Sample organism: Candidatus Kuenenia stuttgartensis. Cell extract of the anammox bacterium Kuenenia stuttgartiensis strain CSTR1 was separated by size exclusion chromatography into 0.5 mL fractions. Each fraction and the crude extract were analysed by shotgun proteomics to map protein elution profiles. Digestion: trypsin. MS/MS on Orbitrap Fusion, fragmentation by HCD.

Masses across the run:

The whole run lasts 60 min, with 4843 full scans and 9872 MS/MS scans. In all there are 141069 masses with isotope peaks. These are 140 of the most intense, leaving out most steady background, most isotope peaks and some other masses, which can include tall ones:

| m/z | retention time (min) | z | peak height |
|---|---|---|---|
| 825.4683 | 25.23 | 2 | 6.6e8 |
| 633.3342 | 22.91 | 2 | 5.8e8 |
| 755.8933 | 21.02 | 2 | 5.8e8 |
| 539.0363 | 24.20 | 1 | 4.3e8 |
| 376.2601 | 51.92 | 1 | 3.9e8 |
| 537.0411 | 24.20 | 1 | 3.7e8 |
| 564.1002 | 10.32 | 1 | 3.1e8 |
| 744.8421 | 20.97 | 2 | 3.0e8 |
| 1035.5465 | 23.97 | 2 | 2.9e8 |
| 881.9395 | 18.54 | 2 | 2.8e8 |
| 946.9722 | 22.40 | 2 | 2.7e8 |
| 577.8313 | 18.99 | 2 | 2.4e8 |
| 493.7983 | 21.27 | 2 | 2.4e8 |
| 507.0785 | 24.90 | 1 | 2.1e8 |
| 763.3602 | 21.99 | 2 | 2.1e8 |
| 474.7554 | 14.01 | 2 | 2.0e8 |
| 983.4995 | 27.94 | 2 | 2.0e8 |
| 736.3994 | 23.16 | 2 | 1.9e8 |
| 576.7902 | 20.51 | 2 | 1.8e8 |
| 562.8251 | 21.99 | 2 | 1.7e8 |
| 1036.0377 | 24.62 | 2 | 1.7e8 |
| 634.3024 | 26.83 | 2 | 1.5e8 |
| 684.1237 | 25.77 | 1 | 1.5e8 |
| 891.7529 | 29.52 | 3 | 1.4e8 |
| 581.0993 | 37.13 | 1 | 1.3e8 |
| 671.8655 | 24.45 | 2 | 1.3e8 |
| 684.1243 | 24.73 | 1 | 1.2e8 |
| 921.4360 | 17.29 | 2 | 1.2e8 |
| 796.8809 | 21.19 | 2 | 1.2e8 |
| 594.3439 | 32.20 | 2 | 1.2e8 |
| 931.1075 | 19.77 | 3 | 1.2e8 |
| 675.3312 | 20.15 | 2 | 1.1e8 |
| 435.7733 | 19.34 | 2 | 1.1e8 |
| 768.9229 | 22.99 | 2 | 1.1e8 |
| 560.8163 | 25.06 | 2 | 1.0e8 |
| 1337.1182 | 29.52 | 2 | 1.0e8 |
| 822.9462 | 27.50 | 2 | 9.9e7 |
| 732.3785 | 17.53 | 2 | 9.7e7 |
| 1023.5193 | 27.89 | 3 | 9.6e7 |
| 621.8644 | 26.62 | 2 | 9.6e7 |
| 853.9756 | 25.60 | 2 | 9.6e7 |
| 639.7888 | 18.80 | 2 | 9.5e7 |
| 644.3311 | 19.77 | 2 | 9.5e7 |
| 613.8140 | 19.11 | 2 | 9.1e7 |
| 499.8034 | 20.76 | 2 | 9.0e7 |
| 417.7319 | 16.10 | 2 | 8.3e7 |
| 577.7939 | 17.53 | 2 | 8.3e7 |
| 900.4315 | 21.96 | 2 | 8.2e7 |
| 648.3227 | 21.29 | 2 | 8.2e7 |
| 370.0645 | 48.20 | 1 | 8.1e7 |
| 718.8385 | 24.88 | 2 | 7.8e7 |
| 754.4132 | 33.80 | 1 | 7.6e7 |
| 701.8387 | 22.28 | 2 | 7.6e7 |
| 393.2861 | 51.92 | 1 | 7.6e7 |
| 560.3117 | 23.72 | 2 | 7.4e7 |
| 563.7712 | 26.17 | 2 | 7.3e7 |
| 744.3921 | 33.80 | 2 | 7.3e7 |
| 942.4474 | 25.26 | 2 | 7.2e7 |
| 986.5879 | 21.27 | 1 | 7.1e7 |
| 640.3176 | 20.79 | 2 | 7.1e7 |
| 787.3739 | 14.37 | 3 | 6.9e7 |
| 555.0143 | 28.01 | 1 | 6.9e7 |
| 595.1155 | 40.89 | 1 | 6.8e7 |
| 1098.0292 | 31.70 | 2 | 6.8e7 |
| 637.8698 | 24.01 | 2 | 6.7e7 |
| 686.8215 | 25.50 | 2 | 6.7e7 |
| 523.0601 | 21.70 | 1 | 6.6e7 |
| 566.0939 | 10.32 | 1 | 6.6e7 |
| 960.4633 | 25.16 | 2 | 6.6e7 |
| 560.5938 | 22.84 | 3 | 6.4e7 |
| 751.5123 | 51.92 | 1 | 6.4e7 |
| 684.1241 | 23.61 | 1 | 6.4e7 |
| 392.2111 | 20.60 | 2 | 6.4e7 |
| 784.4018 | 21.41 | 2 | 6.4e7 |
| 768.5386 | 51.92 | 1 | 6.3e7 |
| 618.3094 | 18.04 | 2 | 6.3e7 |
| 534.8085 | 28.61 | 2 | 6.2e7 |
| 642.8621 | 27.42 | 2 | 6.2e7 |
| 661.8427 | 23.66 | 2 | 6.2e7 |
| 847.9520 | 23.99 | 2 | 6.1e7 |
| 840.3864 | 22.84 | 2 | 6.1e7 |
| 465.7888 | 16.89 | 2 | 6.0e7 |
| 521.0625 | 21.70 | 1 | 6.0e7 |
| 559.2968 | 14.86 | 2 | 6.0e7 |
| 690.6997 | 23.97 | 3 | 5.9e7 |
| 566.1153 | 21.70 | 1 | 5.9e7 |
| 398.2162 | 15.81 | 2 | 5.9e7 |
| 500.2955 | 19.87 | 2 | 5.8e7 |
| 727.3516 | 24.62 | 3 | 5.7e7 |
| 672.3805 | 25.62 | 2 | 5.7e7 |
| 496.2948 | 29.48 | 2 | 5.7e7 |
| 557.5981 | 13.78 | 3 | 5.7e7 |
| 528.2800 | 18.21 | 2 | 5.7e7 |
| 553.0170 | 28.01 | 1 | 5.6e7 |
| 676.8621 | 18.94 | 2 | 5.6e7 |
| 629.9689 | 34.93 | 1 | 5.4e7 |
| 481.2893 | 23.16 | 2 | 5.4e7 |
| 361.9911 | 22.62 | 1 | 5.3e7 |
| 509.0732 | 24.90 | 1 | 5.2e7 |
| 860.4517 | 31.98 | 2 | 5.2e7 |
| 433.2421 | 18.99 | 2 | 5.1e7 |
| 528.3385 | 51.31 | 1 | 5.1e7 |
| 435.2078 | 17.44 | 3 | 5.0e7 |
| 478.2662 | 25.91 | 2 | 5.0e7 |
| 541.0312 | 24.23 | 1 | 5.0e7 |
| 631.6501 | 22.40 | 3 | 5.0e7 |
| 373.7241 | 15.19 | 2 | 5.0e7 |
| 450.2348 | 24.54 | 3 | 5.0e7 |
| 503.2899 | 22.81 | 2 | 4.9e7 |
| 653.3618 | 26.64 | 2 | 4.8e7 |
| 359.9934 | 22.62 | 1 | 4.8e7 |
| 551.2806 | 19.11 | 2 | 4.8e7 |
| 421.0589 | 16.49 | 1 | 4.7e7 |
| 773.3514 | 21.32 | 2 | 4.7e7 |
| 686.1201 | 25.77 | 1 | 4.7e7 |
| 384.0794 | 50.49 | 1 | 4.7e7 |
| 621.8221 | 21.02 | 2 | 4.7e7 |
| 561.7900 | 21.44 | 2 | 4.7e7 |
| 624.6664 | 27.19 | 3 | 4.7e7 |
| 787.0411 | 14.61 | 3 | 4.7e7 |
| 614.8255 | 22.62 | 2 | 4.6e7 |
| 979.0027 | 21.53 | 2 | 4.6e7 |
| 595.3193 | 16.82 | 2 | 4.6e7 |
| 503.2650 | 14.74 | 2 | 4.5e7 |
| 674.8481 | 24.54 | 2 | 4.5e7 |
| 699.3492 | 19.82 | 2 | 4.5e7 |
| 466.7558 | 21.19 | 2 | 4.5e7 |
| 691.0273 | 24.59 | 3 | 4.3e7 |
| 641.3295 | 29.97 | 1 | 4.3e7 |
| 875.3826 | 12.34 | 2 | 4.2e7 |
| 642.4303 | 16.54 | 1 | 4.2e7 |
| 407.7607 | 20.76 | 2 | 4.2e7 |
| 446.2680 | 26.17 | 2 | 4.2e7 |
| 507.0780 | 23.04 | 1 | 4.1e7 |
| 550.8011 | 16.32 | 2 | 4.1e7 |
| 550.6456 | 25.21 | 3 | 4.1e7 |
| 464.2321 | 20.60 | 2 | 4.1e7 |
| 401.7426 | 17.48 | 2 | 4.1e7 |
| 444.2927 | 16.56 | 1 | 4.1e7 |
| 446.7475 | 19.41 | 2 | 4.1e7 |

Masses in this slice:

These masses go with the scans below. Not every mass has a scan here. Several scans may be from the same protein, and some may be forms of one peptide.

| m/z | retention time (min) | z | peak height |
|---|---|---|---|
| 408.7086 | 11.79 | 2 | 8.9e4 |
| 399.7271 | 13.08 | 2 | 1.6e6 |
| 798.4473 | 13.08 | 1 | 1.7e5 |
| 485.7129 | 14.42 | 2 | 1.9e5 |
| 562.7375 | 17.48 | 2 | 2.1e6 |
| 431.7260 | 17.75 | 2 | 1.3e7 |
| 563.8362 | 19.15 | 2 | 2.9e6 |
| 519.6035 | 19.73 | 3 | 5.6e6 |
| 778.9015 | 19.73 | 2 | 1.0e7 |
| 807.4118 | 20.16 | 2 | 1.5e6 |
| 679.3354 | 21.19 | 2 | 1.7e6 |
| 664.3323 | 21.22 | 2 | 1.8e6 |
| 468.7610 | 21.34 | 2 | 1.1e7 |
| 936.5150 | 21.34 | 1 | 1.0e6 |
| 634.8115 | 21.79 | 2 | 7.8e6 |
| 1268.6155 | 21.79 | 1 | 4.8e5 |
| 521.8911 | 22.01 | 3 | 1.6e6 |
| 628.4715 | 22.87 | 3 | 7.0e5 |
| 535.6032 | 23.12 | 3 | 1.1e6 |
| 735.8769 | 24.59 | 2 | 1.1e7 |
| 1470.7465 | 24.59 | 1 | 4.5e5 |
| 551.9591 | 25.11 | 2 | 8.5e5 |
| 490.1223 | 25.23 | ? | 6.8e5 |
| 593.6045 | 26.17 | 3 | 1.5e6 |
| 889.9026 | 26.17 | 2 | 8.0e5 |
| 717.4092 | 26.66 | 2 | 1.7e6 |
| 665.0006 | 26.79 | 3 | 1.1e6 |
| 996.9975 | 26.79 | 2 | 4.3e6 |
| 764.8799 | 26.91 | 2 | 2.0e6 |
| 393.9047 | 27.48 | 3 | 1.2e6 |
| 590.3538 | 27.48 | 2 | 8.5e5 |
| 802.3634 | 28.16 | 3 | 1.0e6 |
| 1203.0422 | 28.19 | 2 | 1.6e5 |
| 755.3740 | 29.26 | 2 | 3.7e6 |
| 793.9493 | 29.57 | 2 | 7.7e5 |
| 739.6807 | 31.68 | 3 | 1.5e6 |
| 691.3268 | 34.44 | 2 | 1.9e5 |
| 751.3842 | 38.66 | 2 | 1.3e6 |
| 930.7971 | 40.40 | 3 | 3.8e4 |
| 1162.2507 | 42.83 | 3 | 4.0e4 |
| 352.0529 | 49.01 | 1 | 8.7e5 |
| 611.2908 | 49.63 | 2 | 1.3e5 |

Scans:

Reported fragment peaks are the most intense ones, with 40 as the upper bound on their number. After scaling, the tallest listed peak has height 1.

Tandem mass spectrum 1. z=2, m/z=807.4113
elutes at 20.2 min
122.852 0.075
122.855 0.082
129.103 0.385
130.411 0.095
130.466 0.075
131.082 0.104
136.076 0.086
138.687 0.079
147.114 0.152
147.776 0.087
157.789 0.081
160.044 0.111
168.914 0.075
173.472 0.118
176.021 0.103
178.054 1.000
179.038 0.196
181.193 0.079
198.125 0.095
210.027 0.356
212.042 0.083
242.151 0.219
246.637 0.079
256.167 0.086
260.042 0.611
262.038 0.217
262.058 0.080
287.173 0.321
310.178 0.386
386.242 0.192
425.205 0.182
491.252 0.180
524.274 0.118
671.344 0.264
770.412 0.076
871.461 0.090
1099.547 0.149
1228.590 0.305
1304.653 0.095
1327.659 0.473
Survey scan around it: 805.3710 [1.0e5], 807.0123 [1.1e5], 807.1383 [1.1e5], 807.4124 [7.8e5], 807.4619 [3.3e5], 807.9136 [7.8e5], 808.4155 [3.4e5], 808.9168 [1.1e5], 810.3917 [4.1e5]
What each peak is:
mz,ion
147.114,y1
310.178,y2
425.205,y3
524.274,y4
671.344,y5
770.412,y6
871.461,y7
1099.547,y9
1228.590,y10
1327.659,y11
287.173,b2
386.242,b3
1304.653,b11
129.103,y1-18
131.082,a1
136.076,Y immonium
Suggested sequence: (cam)-TKVENNTVFVDYK, 65% or TK(cam)VENNTVFVDYK, 10%
From: Putative rieske (2Fe-2S) subunit of the bc1 complex (isp, Q1Q1H3, Kuenenia stuttgartiensis), if the peptide is right

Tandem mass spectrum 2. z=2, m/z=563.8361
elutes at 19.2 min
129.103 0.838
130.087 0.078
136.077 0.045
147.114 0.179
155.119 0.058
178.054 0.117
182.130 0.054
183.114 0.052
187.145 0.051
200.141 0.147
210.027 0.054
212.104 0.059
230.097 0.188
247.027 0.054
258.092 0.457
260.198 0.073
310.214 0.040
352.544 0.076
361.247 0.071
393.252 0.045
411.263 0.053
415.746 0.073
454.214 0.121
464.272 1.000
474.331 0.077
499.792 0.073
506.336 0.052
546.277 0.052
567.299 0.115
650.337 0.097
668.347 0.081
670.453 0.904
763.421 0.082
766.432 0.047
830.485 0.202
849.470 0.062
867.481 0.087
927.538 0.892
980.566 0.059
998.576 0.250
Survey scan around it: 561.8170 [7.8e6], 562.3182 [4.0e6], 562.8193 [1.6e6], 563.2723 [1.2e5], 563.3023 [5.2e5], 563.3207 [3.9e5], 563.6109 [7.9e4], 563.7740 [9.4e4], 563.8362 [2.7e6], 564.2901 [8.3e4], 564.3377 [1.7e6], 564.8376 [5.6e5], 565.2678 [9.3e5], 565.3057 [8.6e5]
What each peak is:
mz,ion
147.114,y1
260.198,y2
361.247,y3
474.331,y4
670.453,y6
830.485,y7
415.746,y7^2
927.538,y8
464.272,y8^2
998.576,y9
499.792,y9^2
200.141,b2
766.432,b7
867.481,b8
980.566,b9
129.103,y1-18
130.087,y1-17
182.130,b2-18
183.114,b2-17
849.470,b8-18
230.097,PC(cam)-28 internal
258.092,PC(cam) internal
310.214,PVL internal
411.263,PVLT internal
454.214,PC(cam)PV internal
567.299,PC(cam)PVL internal
668.347,PC(cam)PVLT internal
Suggested sequence: KAPC(cam)PVLTIK, 99%
From: Universal stress protein (KsCSTR_42110, Q1PXH6, Kuenenia stuttgartiensis)

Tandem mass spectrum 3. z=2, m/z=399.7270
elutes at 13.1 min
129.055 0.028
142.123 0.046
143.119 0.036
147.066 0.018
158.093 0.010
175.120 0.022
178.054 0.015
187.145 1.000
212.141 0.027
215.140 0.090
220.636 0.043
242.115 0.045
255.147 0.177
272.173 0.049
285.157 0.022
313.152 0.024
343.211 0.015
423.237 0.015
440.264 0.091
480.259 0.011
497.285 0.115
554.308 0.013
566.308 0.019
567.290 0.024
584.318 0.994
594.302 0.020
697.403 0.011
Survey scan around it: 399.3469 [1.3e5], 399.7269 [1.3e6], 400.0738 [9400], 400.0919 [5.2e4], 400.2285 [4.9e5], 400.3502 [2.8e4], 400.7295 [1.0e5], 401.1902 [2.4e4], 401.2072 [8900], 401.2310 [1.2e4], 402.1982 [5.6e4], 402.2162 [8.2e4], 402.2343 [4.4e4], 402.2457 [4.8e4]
What each peak is:
mz,ion
175.120,y1
272.173,y2
343.211,y3
440.264,y4
220.636,y4^2
497.285,y5
584.318,y6
697.403,y7
215.140,b2
158.093,y1-17
255.147,y2-17
423.237,y4-17
480.259,y5-17
566.308,y6-18
567.290,y6-17
187.145,a2
242.115,SGP internal
313.152,SGPA internal
Suggested sequence: TISGPAPR, 99%
From: Putative rieske (2Fe-2S) subunit of the bc1 complex (isp, Q1Q1H3, Kuenenia stuttgartiensis)

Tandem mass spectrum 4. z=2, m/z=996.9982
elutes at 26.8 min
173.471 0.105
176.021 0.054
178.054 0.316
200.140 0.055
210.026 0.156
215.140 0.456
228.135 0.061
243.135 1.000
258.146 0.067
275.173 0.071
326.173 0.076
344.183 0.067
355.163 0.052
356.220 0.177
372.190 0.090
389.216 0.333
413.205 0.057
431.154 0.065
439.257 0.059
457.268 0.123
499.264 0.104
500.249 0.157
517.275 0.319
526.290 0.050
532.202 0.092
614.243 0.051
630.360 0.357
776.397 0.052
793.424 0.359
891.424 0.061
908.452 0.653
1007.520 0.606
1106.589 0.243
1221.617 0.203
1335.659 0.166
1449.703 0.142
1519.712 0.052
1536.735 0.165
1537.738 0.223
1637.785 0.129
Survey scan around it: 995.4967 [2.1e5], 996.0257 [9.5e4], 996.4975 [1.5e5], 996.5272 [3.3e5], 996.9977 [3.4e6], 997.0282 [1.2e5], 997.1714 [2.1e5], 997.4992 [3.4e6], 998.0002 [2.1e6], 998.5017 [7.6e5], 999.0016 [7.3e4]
What each peak is:
mz,ion
275.173,y2
389.216,y3
517.275,y4
630.360,y5
793.424,y6
908.452,y7
1007.520,y8
1106.589,y9
1221.617,y10
1335.659,y11
1449.703,y12
1536.735,y13
1637.785,y14
243.135,b2
356.220,b3
457.268,b4
258.146,y2-17
372.190,y3-17
499.264,y4-18
500.249,y4-17
776.397,y6-17
891.424,y7-17
1519.712,y13-17
439.257,b4-18
526.290,b5-18
215.140,a2
326.173,EIT-18 internal
344.183,EIT internal
431.154,SNND internal
1537.738,y13+i
Suggested sequence: IEITSNNDVVDYLQNQK, 99%
From: Ribonuclease G (rne, Q1PY04, Kuenenia stuttgartiensis)

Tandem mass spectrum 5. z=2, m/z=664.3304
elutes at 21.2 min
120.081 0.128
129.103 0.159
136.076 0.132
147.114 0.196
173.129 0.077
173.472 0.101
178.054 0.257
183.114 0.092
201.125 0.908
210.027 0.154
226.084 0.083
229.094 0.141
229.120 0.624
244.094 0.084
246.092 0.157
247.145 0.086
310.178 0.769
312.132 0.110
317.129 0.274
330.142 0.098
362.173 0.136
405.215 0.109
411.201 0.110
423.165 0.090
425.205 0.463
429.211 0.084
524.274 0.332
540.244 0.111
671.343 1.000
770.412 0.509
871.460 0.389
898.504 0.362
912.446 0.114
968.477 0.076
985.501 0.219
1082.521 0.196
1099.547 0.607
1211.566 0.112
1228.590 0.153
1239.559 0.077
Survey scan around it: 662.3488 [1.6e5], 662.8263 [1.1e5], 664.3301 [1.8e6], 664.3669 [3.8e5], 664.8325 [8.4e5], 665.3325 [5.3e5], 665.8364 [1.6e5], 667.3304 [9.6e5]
What each peak is:
mz,ion
147.114,y1
310.178,y2
425.205,y3
524.274,y4
671.343,y5
770.412,y6
871.460,y7
985.501,y8
1099.547,y9
1228.590,y10
229.120,b2
129.103,y1-18
968.477,y8-17
1082.521,y9-17
1211.566,y10-17
540.244,b5-18
201.125,a2
226.084,EN-18 internal
229.094,NN internal
244.094,EN internal
247.145,VF internal
312.132,NNT-18 internal
330.142,NNT internal
362.173,FVD internal
429.211,NNTV internal
120.081,F immonium
136.076,Y immonium
Suggested sequence: VENNTVFVDYK, 99%
From: Putative rieske (2Fe-2S) subunit of the bc1 complex (isp, Q1Q1H3, Kuenenia stuttgartiensis)

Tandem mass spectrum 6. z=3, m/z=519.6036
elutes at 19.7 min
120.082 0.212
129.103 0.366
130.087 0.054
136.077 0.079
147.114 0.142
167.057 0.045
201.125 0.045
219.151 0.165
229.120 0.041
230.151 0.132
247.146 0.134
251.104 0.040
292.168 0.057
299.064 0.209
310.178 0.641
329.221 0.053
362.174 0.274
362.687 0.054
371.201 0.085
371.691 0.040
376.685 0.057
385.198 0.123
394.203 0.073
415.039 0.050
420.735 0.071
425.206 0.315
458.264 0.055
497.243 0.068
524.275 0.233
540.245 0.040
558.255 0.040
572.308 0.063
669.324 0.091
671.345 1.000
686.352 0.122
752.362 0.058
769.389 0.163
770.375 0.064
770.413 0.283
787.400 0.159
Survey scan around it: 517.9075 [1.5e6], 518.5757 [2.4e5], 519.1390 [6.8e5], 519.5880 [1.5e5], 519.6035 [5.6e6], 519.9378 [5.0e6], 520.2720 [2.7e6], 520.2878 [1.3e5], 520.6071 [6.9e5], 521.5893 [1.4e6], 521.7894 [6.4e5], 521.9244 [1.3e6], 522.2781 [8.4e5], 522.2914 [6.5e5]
Relative to scan 5, this peptide measures about 229.14 Da heavier. The peaks in common include scan 5's y1, y2, y3, y4, y5 and y6. Shifted by that mass: scan 5's b2 to 458.264 (b4 here).
What each peak is:
mz,ion
147.114,y1
310.178,y2
425.206,y3
524.275,y4
671.345,y5
770.413,y6
230.151,b2
329.221,b3
458.264,b4
572.308,b5
686.352,b6
787.400,b7
394.203,b7^2
129.103,y1-18
130.087,y1-17
292.168,y2-18
669.324,b6-17
769.389,b7-18
770.375,b7-17
385.198,b7-18^2
201.125,TV internal
219.151,VF-28 internal
229.120,VE internal
247.146,VF internal
362.174,FVD internal
120.082,F immonium
136.077,Y immonium
Suggested sequence: TKVENNTVFVDYK, 99%
From: Putative rieske (2Fe-2S) subunit of the bc1 complex (isp, Q1Q1H3, Kuenenia stuttgartiensis)

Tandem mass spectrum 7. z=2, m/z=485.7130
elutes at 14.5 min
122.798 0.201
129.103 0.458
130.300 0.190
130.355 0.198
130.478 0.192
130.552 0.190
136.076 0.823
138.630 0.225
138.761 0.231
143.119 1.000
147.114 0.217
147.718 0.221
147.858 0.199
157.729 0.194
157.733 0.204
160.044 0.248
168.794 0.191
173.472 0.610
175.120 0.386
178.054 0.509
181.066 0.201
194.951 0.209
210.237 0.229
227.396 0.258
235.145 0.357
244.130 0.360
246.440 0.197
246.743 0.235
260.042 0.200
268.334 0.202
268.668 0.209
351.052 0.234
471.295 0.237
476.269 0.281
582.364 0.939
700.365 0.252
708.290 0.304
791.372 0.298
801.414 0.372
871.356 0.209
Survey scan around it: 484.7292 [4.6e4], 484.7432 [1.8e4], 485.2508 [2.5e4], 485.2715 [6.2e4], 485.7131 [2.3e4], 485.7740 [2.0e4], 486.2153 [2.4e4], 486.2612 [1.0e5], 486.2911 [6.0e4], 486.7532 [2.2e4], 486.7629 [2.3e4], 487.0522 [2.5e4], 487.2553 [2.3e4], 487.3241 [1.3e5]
What each peak is:
mz,ion
147.114,y1
708.290,y6
871.356,y7
129.103,y1-18
235.145,a2
136.076,Y immonium
Suggested sequence: VYEDMEGK, 90%
From: Universal stress protein (KsCSTR_42110, Q1PXH6, Kuenenia stuttgartiensis)

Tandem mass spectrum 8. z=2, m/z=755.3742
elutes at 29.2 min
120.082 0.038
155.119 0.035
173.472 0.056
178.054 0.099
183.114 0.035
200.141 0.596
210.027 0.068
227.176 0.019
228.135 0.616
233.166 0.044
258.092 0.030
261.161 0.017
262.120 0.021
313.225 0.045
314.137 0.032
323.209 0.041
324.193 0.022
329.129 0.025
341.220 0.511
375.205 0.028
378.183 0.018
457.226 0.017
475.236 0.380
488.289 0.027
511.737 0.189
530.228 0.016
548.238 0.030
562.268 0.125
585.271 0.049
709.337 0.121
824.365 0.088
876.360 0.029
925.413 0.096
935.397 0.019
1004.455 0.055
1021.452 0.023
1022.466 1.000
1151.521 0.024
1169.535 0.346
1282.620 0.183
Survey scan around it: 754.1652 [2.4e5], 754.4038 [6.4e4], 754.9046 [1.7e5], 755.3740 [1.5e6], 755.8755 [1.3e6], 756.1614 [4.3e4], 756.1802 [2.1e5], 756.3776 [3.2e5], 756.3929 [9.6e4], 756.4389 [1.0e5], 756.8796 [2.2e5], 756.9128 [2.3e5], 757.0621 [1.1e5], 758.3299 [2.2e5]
What each peak is:
mz,ion
378.183,y3
475.236,y4
562.268,y5
709.337,y6
824.365,y7
925.413,y8
1022.466,y9
511.737,y9^2
1169.535,y10
585.271,y10^2
1282.620,y11
228.135,b2
341.220,b3
488.289,b4
457.226,y4-18
1004.455,y9-18
1151.521,y10-18
323.209,b3-18
324.193,b3-17
200.141,a2
313.225,a3
227.176,IL internal
233.166,LF-28 internal
258.092,PC(cam) internal
261.161,LF internal
314.137,PTD internal
329.129,PC(cam)A internal
548.238,PTDFS internal
120.082,F immonium
Suggested sequence: NILFPTDFSPC(cam)AK, 99%
From: Universal stress protein (KsCSTR_42110, Q1PXH6, Kuenenia stuttgartiensis)

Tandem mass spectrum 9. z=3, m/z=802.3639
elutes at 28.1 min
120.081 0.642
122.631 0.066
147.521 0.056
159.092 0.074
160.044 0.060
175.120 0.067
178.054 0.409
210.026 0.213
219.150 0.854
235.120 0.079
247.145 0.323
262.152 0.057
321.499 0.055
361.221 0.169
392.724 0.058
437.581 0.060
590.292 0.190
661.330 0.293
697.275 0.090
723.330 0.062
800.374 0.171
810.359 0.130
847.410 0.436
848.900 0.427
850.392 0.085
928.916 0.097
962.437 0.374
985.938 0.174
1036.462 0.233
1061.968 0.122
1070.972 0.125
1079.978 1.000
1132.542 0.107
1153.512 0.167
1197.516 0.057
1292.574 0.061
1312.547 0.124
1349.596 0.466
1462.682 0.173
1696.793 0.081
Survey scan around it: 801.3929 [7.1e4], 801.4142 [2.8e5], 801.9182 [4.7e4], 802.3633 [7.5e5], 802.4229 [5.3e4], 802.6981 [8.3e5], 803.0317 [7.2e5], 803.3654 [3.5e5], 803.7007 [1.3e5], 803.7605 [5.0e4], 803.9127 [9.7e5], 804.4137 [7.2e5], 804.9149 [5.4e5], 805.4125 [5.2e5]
What each peak is:
mz,ion
175.120,y1
262.152,y2
361.221,y3
590.292,y5
661.330,y6
847.410,y7
962.437,y8
1132.542,y10
1292.574,y11
1349.596,y12
1462.682,y13
800.374,y14^2
1696.793,y15
848.900,y15^2
928.916,y16^2
985.938,y17^2
1036.462,y18^2
1079.978,y19^2
1153.512,y20^2
247.145,b2
723.330,y13-17^2
1070.972,y19-18^2
219.150,a2
235.120,PH internal
120.081,F immonium
159.092,W immonium
Suggested sequence: VFSTNC(cam)PHLGC(cam)GIDWANDVSR, 99%
From: Putative rieske (2Fe-2S) subunit of the bc1 complex (isp, Q1Q1H3, Kuenenia stuttgartiensis)

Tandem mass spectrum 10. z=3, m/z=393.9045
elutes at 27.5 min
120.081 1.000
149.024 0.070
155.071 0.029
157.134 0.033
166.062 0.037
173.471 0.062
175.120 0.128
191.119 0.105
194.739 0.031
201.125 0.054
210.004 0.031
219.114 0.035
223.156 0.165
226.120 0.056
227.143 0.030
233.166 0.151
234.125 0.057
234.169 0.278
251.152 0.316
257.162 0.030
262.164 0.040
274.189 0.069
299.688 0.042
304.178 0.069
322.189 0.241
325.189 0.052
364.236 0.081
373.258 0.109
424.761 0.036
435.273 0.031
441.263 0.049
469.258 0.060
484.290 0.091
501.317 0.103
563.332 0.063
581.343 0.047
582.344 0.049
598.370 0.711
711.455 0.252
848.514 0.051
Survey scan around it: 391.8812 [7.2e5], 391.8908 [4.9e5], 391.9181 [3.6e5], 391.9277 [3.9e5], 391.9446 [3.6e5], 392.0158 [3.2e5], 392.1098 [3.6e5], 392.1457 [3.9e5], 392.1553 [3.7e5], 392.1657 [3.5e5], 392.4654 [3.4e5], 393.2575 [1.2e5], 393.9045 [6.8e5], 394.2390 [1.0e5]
What each peak is:
mz,ion
175.120,y1
274.189,y2
373.258,y3
501.317,y4
598.370,y5
299.688,y5^2
711.455,y6
848.514,y7
424.761,y7^2
219.114,b2
469.258,b4
582.344,b5
257.162,y2-17
484.290,y4-17
581.343,y5-17
191.119,a2
441.263,a4
223.156,LH-28 internal
226.120,PQ internal
251.152,LH internal
322.189,ALH internal
325.189,PQV internal
364.236,LHL internal
435.273,ALHL internal
120.081,F immonium
Suggested sequence: FALHLPQVVR, 99%
From: Ribonuclease G (rne, Q1PY04, Kuenenia stuttgartiensis)

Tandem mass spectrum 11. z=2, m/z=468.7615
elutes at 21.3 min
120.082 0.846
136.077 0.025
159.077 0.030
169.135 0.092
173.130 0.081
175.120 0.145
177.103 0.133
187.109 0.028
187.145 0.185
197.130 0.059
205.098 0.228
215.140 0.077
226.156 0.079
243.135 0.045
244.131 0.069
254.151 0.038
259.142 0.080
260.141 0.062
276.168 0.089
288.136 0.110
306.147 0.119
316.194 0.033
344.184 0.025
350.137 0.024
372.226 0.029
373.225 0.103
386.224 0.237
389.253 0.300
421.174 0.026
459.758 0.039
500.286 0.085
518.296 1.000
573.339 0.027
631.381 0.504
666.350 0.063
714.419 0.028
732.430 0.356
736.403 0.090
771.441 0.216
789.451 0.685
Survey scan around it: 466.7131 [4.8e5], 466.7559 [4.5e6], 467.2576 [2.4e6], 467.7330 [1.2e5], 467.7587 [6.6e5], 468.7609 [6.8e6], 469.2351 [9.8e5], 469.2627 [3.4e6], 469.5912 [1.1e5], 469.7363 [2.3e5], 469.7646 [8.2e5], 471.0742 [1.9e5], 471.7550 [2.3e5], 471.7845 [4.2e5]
What each peak is:
mz,ion
175.120,y1
276.168,y2
389.253,y3
518.296,y4
631.381,y5
316.194,y5^2
732.430,y6
789.451,y7
205.098,b2
306.147,b3
259.142,y2-17
372.226,y3-17
500.286,y4-18
714.419,y6-18
771.441,y7-18
386.224,y7-18^2
288.136,b3-18
177.103,a2
459.758,parent-18^2
159.077,GT internal
187.145,TI-28 internal
197.130,TI-18 internal
215.140,TI internal
243.135,IE internal
344.184,TIE internal
120.082,F immonium
Suggested sequence: FGTIEITR, 99%
From: Ribonuclease G (rne, Q1PY04, Kuenenia stuttgartiensis)

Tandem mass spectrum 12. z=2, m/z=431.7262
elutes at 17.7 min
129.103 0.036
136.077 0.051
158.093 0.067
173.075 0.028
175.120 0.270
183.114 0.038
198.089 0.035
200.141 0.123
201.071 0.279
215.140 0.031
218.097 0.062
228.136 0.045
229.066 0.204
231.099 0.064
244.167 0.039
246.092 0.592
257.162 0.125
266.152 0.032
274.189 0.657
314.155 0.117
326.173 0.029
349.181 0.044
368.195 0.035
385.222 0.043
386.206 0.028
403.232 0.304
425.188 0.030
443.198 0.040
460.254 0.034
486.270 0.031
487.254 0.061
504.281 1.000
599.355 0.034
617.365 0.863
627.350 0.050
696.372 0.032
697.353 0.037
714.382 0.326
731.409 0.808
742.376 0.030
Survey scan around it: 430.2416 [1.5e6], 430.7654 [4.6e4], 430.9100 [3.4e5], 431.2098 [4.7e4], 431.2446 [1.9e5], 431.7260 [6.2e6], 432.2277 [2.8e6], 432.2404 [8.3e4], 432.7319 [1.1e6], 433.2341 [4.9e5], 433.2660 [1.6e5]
What each peak is:
mz,ion
175.120,y1
403.232,y3
504.281,y4
617.365,y5
731.409,y6
246.092,b2
158.093,y1-17
385.222,y3-18
386.206,y3-17
486.270,y4-18
487.254,y4-17
599.355,y5-18
714.382,y6-17
229.066,b2-17
443.198,b4-17
218.097,a2
200.141,NI-28 internal
215.140,IT internal
228.136,NI internal
Suggested sequence: MNITDLR, 55% or MNTIDLR, 5%

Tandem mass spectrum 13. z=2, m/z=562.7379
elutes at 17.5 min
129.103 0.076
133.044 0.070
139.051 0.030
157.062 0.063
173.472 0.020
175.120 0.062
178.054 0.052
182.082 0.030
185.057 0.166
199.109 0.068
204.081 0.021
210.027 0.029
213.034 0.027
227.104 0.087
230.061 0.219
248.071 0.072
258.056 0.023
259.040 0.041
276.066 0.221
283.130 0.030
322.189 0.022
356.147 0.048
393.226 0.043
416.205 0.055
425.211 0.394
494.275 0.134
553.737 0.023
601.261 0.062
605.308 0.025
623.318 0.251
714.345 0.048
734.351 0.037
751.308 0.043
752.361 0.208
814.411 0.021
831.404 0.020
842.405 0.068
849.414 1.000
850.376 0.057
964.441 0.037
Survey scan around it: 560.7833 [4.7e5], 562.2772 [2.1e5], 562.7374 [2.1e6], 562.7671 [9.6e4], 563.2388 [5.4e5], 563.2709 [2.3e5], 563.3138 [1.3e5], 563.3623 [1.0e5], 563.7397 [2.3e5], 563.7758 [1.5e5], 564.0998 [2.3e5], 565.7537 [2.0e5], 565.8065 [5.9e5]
What each peak is:
mz,ion
175.120,y1
322.189,y2
393.226,y3
494.275,y4
623.318,y5
752.361,y6
849.414,y7
425.211,y7^2
964.441,y8
276.066,b2
605.308,y5-18
734.351,y6-18
831.404,y7-18
416.205,y7-18^2
258.056,b2-18
133.044,a1
248.071,a2
553.737,parent-18^2
199.109,PE-28 internal
227.104,PE internal
356.147,PEE internal
Suggested sequence: C(cam)DPEETAFR, 99%
From: Ribonuclease G (rne, Q1PY04, Kuenenia stuttgartiensis)

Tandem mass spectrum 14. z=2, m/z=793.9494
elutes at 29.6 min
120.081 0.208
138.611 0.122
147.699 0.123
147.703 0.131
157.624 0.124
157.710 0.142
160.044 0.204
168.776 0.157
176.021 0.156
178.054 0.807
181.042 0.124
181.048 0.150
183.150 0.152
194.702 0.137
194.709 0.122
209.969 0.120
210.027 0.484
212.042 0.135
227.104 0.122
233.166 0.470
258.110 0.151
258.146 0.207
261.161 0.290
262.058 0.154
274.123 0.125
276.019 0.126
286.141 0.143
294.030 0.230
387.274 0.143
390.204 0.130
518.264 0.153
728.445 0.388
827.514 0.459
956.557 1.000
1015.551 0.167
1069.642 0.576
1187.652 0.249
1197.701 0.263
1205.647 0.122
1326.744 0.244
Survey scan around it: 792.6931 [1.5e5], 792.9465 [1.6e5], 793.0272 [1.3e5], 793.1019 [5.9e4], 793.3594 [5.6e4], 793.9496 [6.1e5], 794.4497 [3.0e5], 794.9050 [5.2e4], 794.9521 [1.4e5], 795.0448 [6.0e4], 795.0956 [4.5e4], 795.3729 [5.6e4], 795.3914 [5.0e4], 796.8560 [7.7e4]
What each peak is:
mz,ion
387.274,y3
728.445,y6
827.514,y7
956.557,y8
1069.642,y9
1197.701,y10
1326.744,y11
261.161,b2
390.204,b3
518.264,b4
233.166,a2
258.110,EQ internal
120.081,F immonium
Suggested sequence: FLEQIEVNNIIVR, 99%
From: Universal stress protein (KsCSTR_42110, Q1PXH6, Kuenenia stuttgartiensis)

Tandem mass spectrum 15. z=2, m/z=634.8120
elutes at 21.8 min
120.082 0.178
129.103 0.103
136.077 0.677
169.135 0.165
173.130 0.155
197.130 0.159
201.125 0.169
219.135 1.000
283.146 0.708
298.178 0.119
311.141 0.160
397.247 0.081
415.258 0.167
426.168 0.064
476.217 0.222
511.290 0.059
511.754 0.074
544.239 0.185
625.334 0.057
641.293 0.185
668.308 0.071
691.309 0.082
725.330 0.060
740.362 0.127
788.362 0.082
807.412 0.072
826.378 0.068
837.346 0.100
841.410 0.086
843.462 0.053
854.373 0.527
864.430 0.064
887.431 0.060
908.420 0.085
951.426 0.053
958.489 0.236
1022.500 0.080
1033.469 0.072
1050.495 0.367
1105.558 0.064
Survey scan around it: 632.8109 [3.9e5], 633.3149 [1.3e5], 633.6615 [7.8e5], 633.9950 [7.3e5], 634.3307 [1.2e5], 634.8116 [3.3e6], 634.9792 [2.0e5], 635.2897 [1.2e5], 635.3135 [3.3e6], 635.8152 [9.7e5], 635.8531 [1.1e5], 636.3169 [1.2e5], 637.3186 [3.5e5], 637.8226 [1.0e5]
What each peak is:
mz,ion
219.135,y2
415.258,y4
843.462,y8
958.489,y9
1105.558,y10
311.141,b2
426.168,b3
668.308,b5
725.330,b6
854.373,b7
951.426,b8
476.217,b8^2
1050.495,b9
201.125,y2-18
397.247,y4-18
837.346,b7-17
1033.469,b9-17
283.146,a2
826.378,a7
1022.500,a9
169.135,PV-28 internal
197.130,PV internal
298.178,PVT internal
120.082,F immonium
136.077,Y immonium
Suggested sequence: YFDNKGEPVTV, 99%
From: Ribonuclease G (rne, Q1PY04, Kuenenia stuttgartiensis)

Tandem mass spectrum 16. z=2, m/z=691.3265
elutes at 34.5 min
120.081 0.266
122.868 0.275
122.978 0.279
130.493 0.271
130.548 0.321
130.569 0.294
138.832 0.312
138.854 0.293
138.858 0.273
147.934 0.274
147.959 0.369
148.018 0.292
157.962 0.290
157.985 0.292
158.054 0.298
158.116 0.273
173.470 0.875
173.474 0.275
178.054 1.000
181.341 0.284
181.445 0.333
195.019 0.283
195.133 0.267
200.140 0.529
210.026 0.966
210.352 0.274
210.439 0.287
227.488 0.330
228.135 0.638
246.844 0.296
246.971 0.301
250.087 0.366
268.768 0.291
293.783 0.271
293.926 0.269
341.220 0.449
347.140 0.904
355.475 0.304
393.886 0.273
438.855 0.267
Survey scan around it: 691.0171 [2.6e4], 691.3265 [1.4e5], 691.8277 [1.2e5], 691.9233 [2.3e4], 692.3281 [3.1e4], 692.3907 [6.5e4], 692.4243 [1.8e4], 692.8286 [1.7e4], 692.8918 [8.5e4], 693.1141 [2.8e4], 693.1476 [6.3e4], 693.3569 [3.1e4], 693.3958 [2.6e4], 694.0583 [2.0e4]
What each peak is:
mz,ion
250.087,y2
347.140,y3
228.135,b2
341.220,b3
200.140,a2
120.081,F immonium
Suggested sequence: NILFPTDFSPC(cam)A, 35%
From: Universal stress protein (KsCSTR_42110, Q1PXH6, Kuenenia stuttgartiensis), if the peptide is right

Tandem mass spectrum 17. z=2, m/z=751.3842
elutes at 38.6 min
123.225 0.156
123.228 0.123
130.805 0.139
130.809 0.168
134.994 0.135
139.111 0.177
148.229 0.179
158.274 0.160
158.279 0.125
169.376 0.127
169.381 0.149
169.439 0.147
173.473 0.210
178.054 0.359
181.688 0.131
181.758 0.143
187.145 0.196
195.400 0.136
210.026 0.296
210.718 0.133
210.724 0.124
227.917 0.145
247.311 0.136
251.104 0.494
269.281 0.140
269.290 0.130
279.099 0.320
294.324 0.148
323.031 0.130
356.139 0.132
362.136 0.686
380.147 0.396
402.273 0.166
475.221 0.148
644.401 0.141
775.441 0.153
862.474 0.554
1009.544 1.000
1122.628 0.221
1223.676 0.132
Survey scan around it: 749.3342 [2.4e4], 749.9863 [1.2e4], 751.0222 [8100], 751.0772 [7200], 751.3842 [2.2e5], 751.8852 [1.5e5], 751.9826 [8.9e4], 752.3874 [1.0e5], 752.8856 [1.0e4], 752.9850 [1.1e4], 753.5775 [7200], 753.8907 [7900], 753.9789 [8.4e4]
What each peak is:
mz,ion
402.273,y4
644.401,y6
775.441,y7
862.474,y8
1009.544,y9
1122.628,y10
1223.676,y11
279.099,b2
380.147,b3
362.136,b3-18
475.221,b4-18
251.104,a2
Suggested sequence: DYTIFSMIEGVVK, 99%
From: Large ribosomal subunit protein bL27 (rpmA, Q1PY02, Kuenenia stuttgartiensis)

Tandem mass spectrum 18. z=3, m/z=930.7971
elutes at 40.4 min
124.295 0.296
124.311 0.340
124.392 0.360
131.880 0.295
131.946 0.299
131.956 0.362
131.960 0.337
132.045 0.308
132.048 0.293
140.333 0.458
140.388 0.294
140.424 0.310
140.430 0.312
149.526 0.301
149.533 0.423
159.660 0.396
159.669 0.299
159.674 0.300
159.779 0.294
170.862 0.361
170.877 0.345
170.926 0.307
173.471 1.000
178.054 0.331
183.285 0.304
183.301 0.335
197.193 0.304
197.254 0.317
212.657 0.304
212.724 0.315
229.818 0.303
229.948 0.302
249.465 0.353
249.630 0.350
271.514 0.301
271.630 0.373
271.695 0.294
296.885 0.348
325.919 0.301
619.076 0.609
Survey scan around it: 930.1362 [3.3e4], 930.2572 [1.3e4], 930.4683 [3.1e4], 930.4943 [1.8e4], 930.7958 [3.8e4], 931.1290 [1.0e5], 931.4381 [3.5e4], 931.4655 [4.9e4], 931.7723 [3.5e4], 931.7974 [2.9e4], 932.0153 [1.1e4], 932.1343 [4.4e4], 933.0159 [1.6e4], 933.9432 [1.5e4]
What each peak is: nothing assigned
Suggested sequence: unidentified

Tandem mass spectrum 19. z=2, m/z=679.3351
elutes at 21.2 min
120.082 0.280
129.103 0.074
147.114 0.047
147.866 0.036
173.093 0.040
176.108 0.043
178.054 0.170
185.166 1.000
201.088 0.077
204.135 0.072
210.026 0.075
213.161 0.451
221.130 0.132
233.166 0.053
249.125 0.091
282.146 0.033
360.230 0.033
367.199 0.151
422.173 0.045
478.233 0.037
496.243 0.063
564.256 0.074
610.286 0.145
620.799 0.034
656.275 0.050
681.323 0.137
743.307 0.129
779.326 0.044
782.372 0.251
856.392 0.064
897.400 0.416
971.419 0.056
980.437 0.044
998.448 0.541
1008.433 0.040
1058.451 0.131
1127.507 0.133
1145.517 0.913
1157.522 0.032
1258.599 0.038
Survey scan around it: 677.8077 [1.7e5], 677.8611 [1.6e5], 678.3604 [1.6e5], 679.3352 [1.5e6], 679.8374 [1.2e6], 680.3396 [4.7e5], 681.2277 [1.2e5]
What each peak is:
mz,ion
147.114,y1
204.135,y2
367.199,y3
496.243,y4
610.286,y5
681.323,y6
782.372,y7
897.400,y8
998.448,y9
1145.517,y10
1258.599,y11
213.161,b2
360.230,b3
129.103,y1-18
478.233,y4-18
980.437,y9-18
1127.507,y10-18
564.256,y10-18^2
620.799,y11-18^2
185.166,a2
173.093,TA internal
221.130,FT-28 internal
249.125,FT internal
120.082,F immonium
Suggested sequence: VIFTDTANEYGK, 99%
From: Ribonuclease G (rne, Q1PY04, Kuenenia stuttgartiensis)

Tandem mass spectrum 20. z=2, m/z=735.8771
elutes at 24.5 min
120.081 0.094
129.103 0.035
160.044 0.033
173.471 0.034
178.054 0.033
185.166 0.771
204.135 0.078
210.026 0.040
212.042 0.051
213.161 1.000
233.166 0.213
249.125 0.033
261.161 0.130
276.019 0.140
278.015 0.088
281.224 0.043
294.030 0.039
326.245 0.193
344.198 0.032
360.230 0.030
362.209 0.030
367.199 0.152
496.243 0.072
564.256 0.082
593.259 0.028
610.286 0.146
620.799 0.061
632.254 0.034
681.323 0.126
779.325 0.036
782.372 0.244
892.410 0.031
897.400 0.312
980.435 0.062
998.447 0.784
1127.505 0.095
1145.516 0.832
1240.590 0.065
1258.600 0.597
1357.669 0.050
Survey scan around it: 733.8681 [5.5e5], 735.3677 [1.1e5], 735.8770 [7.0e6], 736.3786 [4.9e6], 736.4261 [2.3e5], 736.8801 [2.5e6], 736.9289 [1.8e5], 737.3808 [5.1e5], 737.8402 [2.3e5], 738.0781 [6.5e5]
Compared with scan 19, the neutral mass is about 113.08 Da heavier. The peaks in common include scan 19's y4, y5, y6, y7, y8, y9, y10 and y11. Moved by the same mass: that scan's b2 to 326.245 (b3 here).
What each peak is:
mz,ion
204.135,y2
367.199,y3
496.243,y4
610.286,y5
681.323,y6
782.372,y7
897.400,y8
998.447,y9
1145.516,y10
1258.600,y11
1357.669,y12
213.161,b2
326.245,b3
129.103,y1-18
593.259,y5-17
980.435,y9-18
1127.505,y10-18
564.256,y10-18^2
1240.590,y11-18
620.799,y11-18^2
185.166,a2
233.166,IF-28 internal
249.125,FT internal
261.161,IF internal
344.198,IFT-18 internal
360.230,VIF internal
362.209,IFT internal
120.081,F immonium
Suggested sequence: IVIFTDTANEYGK, 99%
From: Ribonuclease G (rne, Q1PY04, Kuenenia stuttgartiensis)

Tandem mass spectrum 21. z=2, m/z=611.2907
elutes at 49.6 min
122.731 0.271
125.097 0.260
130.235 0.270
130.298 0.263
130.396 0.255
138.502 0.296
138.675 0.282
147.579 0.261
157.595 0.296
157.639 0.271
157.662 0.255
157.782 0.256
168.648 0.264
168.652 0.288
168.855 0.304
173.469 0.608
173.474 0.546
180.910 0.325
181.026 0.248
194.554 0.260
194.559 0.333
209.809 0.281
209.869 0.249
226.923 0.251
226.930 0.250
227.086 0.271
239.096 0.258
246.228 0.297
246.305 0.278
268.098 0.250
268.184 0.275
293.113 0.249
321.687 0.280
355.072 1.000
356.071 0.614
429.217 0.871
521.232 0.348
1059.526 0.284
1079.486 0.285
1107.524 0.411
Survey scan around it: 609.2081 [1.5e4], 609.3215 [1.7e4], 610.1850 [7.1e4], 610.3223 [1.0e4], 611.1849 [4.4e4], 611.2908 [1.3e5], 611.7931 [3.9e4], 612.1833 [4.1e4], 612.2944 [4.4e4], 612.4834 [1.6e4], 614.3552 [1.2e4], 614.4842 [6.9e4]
What each peak is: nothing assigned
Suggested sequence: unidentified

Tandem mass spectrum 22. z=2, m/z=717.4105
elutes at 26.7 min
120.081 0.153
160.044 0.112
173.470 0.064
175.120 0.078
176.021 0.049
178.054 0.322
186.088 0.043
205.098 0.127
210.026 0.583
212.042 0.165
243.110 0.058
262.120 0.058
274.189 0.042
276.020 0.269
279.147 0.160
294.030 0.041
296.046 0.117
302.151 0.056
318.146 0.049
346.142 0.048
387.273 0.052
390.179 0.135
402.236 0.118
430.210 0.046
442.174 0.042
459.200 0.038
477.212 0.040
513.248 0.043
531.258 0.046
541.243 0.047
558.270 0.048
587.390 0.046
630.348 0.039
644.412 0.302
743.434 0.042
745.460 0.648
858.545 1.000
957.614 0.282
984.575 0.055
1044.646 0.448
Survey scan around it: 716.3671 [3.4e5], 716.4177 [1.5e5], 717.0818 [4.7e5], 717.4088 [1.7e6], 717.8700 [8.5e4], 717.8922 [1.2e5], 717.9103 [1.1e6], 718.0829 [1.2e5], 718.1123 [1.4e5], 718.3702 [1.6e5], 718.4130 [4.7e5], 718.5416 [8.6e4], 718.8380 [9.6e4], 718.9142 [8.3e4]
What each peak is:
mz,ion
175.120,y1
274.189,y2
387.273,y3
587.390,y5
644.412,y6
745.460,y7
858.545,y8
957.614,y9
1044.646,y10
205.098,b2
262.120,b3
390.179,b4
477.212,b5
459.200,b5-18
558.270,b6-18
186.088,GQ internal
243.110,GGQ internal
120.081,F immonium
Suggested sequence: FGGQSVITGSIIVR, 99%
From: Large ribosomal subunit protein bL27 (rpmA, Q1PY02, Kuenenia stuttgartiensis)

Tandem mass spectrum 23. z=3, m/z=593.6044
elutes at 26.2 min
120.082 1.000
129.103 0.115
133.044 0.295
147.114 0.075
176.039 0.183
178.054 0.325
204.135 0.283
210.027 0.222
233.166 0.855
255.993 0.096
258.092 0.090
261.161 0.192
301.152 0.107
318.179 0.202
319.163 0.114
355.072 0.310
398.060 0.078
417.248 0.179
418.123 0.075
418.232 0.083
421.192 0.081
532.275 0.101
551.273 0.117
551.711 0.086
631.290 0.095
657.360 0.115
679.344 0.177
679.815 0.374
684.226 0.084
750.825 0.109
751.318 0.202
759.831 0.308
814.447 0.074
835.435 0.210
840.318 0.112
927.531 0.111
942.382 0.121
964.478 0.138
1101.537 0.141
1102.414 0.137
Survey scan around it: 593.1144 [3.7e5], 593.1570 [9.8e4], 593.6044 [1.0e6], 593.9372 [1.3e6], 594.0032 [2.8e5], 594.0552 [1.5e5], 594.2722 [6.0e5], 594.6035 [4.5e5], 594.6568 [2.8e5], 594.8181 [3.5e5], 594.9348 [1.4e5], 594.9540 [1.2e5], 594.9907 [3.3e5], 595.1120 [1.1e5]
What each peak is:
mz,ion
147.114,y1
204.135,y2
318.179,y3
417.248,y4
532.275,y5
679.344,y6
835.435,y8
964.478,y9
1101.537,y10
551.273,y10^2
631.290,y11^2
679.815,y12^2
759.831,y13^2
261.161,b2
421.192,b3
129.103,y1-18
301.152,y3-17
750.825,y13-18^2
751.318,y13-17^2
233.166,a2
258.092,C(cam)P internal
418.123,C(cam)PC(cam) internal
120.082,F immonium
133.044,C(cam) immonium
Suggested sequence: FLC(cam)PC(cam)HEGVFDVNGK, 99%
From: Putative rieske (2Fe-2S) subunit of the bc1 complex (isp, Q1Q1H3, Kuenenia stuttgartiensis)

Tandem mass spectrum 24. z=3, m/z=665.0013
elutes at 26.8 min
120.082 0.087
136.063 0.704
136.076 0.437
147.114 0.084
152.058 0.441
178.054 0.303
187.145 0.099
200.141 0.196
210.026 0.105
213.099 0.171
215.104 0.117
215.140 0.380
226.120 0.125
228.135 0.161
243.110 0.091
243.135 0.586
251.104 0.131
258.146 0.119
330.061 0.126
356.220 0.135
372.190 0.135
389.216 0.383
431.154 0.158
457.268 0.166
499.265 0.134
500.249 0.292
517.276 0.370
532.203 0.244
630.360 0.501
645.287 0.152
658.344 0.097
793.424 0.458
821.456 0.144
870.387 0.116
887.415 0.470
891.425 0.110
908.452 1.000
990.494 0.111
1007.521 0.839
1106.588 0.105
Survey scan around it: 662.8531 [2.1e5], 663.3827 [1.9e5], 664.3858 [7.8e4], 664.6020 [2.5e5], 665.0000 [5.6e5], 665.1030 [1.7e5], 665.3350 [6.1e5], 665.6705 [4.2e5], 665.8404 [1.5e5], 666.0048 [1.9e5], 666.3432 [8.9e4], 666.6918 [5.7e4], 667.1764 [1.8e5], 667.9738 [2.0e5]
Same neutral mass as scan 4, in a different charge state and at about the same time. Recurring here: that scan's b4, y3, y4, y5, y6, y7, y8 and y9.
What each peak is:
mz,ion
147.114,y1
389.216,y3
517.276,y4
630.360,y5
793.424,y6
908.452,y7
1007.521,y8
1106.588,y9
243.135,b2
356.220,b3
457.268,b4
658.344,b6
887.415,b8
258.146,y2-17
372.190,y3-17
499.265,y4-18
500.249,y4-17
891.425,y7-17
990.494,y8-17
870.387,b8-17
215.140,a2
215.104,DV internal
243.110,QN internal
431.154,SNND internal
136.076,Y immonium
Suggested sequence: IEITSNNDVVDYLQNQK, 99%
From: Ribonuclease G (rne, Q1PY04, Kuenenia stuttgartiensis)

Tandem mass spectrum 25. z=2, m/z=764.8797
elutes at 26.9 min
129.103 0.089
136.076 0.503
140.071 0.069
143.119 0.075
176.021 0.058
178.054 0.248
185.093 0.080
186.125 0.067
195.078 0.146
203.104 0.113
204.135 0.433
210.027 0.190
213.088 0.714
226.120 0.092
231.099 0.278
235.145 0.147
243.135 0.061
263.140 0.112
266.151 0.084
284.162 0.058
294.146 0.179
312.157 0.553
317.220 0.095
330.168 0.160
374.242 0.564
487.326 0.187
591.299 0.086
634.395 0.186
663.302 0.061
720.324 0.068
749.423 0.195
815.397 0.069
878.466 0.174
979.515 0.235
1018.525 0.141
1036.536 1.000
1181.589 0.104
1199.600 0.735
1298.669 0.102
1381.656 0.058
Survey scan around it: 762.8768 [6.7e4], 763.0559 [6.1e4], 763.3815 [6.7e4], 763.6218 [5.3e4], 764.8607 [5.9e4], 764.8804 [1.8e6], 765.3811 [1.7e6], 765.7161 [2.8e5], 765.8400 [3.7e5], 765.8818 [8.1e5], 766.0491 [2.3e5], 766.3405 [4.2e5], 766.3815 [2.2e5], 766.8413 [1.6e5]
What each peak is:
mz,ion
204.135,y2
317.220,y3
374.242,y4
487.326,y5
634.395,y6
749.423,y7
878.466,y8
979.515,y9
1036.536,y10
1199.600,y11
1298.669,y12
231.099,b2
330.168,b3
129.103,y1-18
186.125,y2-18
1018.525,y10-18
1181.589,y11-18
591.299,y11-18^2
213.088,b2-18
312.157,b3-18
203.104,a2
235.145,VY-28 internal
263.140,VY internal
136.076,Y immonium
Suggested sequence: ETVYGTEDFIGIGK, 99%
From: Putative rieske (2Fe-2S) subunit of the bc1 complex (isp, Q1Q1H3, Kuenenia stuttgartiensis)

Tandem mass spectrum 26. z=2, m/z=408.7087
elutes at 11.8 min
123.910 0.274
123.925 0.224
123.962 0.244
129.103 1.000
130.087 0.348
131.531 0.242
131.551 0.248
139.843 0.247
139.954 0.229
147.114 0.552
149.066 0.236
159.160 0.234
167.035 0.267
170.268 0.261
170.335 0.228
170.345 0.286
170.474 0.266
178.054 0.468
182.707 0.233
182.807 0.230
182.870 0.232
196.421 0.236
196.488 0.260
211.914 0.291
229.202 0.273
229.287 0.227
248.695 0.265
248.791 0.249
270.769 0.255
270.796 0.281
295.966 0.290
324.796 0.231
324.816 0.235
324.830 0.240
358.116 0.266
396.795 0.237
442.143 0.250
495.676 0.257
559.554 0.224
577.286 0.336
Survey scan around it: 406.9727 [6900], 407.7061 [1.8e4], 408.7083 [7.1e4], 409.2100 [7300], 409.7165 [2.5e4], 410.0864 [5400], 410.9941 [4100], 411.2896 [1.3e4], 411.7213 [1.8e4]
What each peak is:
mz,ion
147.114,y1
577.286,y5
129.103,y1-18
130.087,y1-17
Suggested sequence: (pyro)-QKDDSLK, 45%
From: Putative rieske (2Fe-2S) subunit of the bc1 complex (isp, Q1Q1H3, Kuenenia stuttgartiensis), if the peptide is right

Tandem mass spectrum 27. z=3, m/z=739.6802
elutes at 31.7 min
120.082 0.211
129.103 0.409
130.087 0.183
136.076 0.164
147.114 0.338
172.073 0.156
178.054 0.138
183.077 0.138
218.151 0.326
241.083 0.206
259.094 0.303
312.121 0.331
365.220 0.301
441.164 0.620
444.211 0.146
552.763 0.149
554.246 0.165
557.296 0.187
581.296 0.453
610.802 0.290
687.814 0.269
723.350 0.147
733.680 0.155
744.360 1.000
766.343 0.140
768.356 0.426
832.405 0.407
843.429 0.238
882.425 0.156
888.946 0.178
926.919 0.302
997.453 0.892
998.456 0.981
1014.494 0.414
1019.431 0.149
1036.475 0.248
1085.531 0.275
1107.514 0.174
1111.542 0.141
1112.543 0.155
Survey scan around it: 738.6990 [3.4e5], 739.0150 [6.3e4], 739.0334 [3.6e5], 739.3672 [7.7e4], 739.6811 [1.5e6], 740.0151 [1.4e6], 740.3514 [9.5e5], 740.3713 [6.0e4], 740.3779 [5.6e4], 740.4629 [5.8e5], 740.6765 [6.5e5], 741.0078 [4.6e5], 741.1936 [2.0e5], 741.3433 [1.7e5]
What each peak is: nothing assigned
Suggested sequence: none found

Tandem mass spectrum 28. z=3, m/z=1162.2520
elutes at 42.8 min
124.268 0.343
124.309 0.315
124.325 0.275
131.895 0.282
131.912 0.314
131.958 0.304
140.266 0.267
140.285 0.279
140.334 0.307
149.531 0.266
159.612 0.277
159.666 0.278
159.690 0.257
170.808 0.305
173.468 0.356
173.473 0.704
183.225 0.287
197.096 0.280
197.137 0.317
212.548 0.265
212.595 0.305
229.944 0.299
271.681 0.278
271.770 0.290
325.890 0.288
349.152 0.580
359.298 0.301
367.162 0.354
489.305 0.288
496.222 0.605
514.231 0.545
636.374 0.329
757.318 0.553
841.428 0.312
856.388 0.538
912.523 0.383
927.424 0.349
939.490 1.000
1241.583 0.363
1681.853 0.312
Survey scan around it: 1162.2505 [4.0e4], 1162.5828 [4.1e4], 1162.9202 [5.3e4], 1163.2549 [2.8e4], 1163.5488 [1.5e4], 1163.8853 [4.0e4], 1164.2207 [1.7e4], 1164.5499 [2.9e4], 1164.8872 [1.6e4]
What each peak is: nothing assigned
Suggested sequence: no confident match

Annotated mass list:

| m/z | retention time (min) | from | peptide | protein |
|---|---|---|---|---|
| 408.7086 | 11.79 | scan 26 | (pyro)-QKDDSLK (only a guess) | isp, if the peptide is right |
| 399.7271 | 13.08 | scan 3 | TISGPAPR | isp |
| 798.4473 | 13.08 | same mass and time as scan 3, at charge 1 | TISGPAPR | isp |
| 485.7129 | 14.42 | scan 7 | VYEDMEGK | Universal stress protein (Q1PXH6) |
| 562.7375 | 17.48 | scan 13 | C(cam)DPEETAFR | rne |
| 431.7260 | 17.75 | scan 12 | MNITDLR (uncertain) | - |
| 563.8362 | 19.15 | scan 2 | KAPC(cam)PVLTIK | Universal stress protein (Q1PXH6) |
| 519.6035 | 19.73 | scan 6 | TKVENNTVFVDYK | isp |
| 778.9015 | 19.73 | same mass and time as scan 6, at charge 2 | TKVENNTVFVDYK | isp |
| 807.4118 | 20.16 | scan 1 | (cam)-TKVENNTVFVDYK (uncertain) | isp, if the peptide is right |
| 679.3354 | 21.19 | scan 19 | VIFTDTANEYGK | rne |
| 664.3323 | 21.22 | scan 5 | VENNTVFVDYK | isp |
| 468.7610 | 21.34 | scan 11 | FGTIEITR | rne |
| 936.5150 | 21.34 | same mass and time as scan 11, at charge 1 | FGTIEITR | rne |
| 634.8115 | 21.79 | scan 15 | YFDNKGEPVTV | rne |
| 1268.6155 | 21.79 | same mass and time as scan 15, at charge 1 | YFDNKGEPVTV | rne |
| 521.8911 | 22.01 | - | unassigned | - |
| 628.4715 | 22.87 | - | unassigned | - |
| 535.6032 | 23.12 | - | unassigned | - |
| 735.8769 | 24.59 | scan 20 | IVIFTDTANEYGK | rne |
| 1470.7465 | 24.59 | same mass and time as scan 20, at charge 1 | IVIFTDTANEYGK | rne |
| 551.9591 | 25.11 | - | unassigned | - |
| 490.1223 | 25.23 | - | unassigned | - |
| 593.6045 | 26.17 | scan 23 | FLC(cam)PC(cam)HEGVFDVNGK | isp |
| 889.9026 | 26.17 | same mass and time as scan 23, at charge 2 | FLC(cam)PC(cam)HEGVFDVNGK | isp |
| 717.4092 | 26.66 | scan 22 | FGGQSVITGSIIVR | rpmA |
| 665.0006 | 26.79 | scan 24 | IEITSNNDVVDYLQNQK | rne |
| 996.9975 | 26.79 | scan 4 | IEITSNNDVVDYLQNQK | rne |
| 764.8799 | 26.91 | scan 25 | ETVYGTEDFIGIGK | isp |
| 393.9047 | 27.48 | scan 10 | FALHLPQVVR | rne |
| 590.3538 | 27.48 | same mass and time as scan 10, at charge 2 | FALHLPQVVR | rne |
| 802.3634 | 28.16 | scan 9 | VFSTNC(cam)PHLGC(cam)GIDWANDVSR | isp |
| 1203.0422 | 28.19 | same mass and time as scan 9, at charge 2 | VFSTNC(cam)PHLGC(cam)GIDWANDVSR | isp |
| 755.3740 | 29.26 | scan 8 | NILFPTDFSPC(cam)AK | Universal stress protein (Q1PXH6) |
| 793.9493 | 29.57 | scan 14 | FLEQIEVNNIIVR | Universal stress protein (Q1PXH6) |
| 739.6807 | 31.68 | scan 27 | unassigned | - |
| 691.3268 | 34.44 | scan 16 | NILFPTDFSPC(cam)A (only a guess) | Universal stress protein (Q1PXH6), if the peptide is right |
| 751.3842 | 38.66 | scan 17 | DYTIFSMIEGVVK | rpmA |
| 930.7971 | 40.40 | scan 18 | unassigned | - |
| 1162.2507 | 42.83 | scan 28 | unassigned | - |
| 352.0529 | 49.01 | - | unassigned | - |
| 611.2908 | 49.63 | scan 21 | unassigned | - |

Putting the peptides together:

- Scans 2, 7, 8 and 14: 4 peptides of Universal stress protein (KsCSTR_42110, Q1PXH6, Kuenenia stuttgartiensis). These scans cover residues 6-18, 60-67, 80-92 and 136-145 of its 155 residues. Scan 16 may belong here too.
- Scans 3, 5, 6, 9, 23 and 25: 6 peptides of Putative rieske (2Fe-2S) subunit of the bc1 complex (isp, Q1Q1H3, Kuenenia stuttgartiensis). These scans cover residues 39-52, 97-140 and 147-159 of its 162 residues. Scans 1 and 26 may belong here too.
- Scans 4, 10, 11, 13, 15, 19, 20 and 24: 7 peptides of Ribonuclease G (rne, Q1PY04, Kuenenia stuttgartiensis). These scans cover residues 325-333, 394-401, 441-467, 482-494 and 499-509 of its 509 residues.
- Scans 17 and 22: 2 peptides of Large ribosomal subunit protein bL27 (rpmA, Q1PY02, Kuenenia stuttgartiensis). These scans cover residues 26-39 and 56-68 of its 82 residues.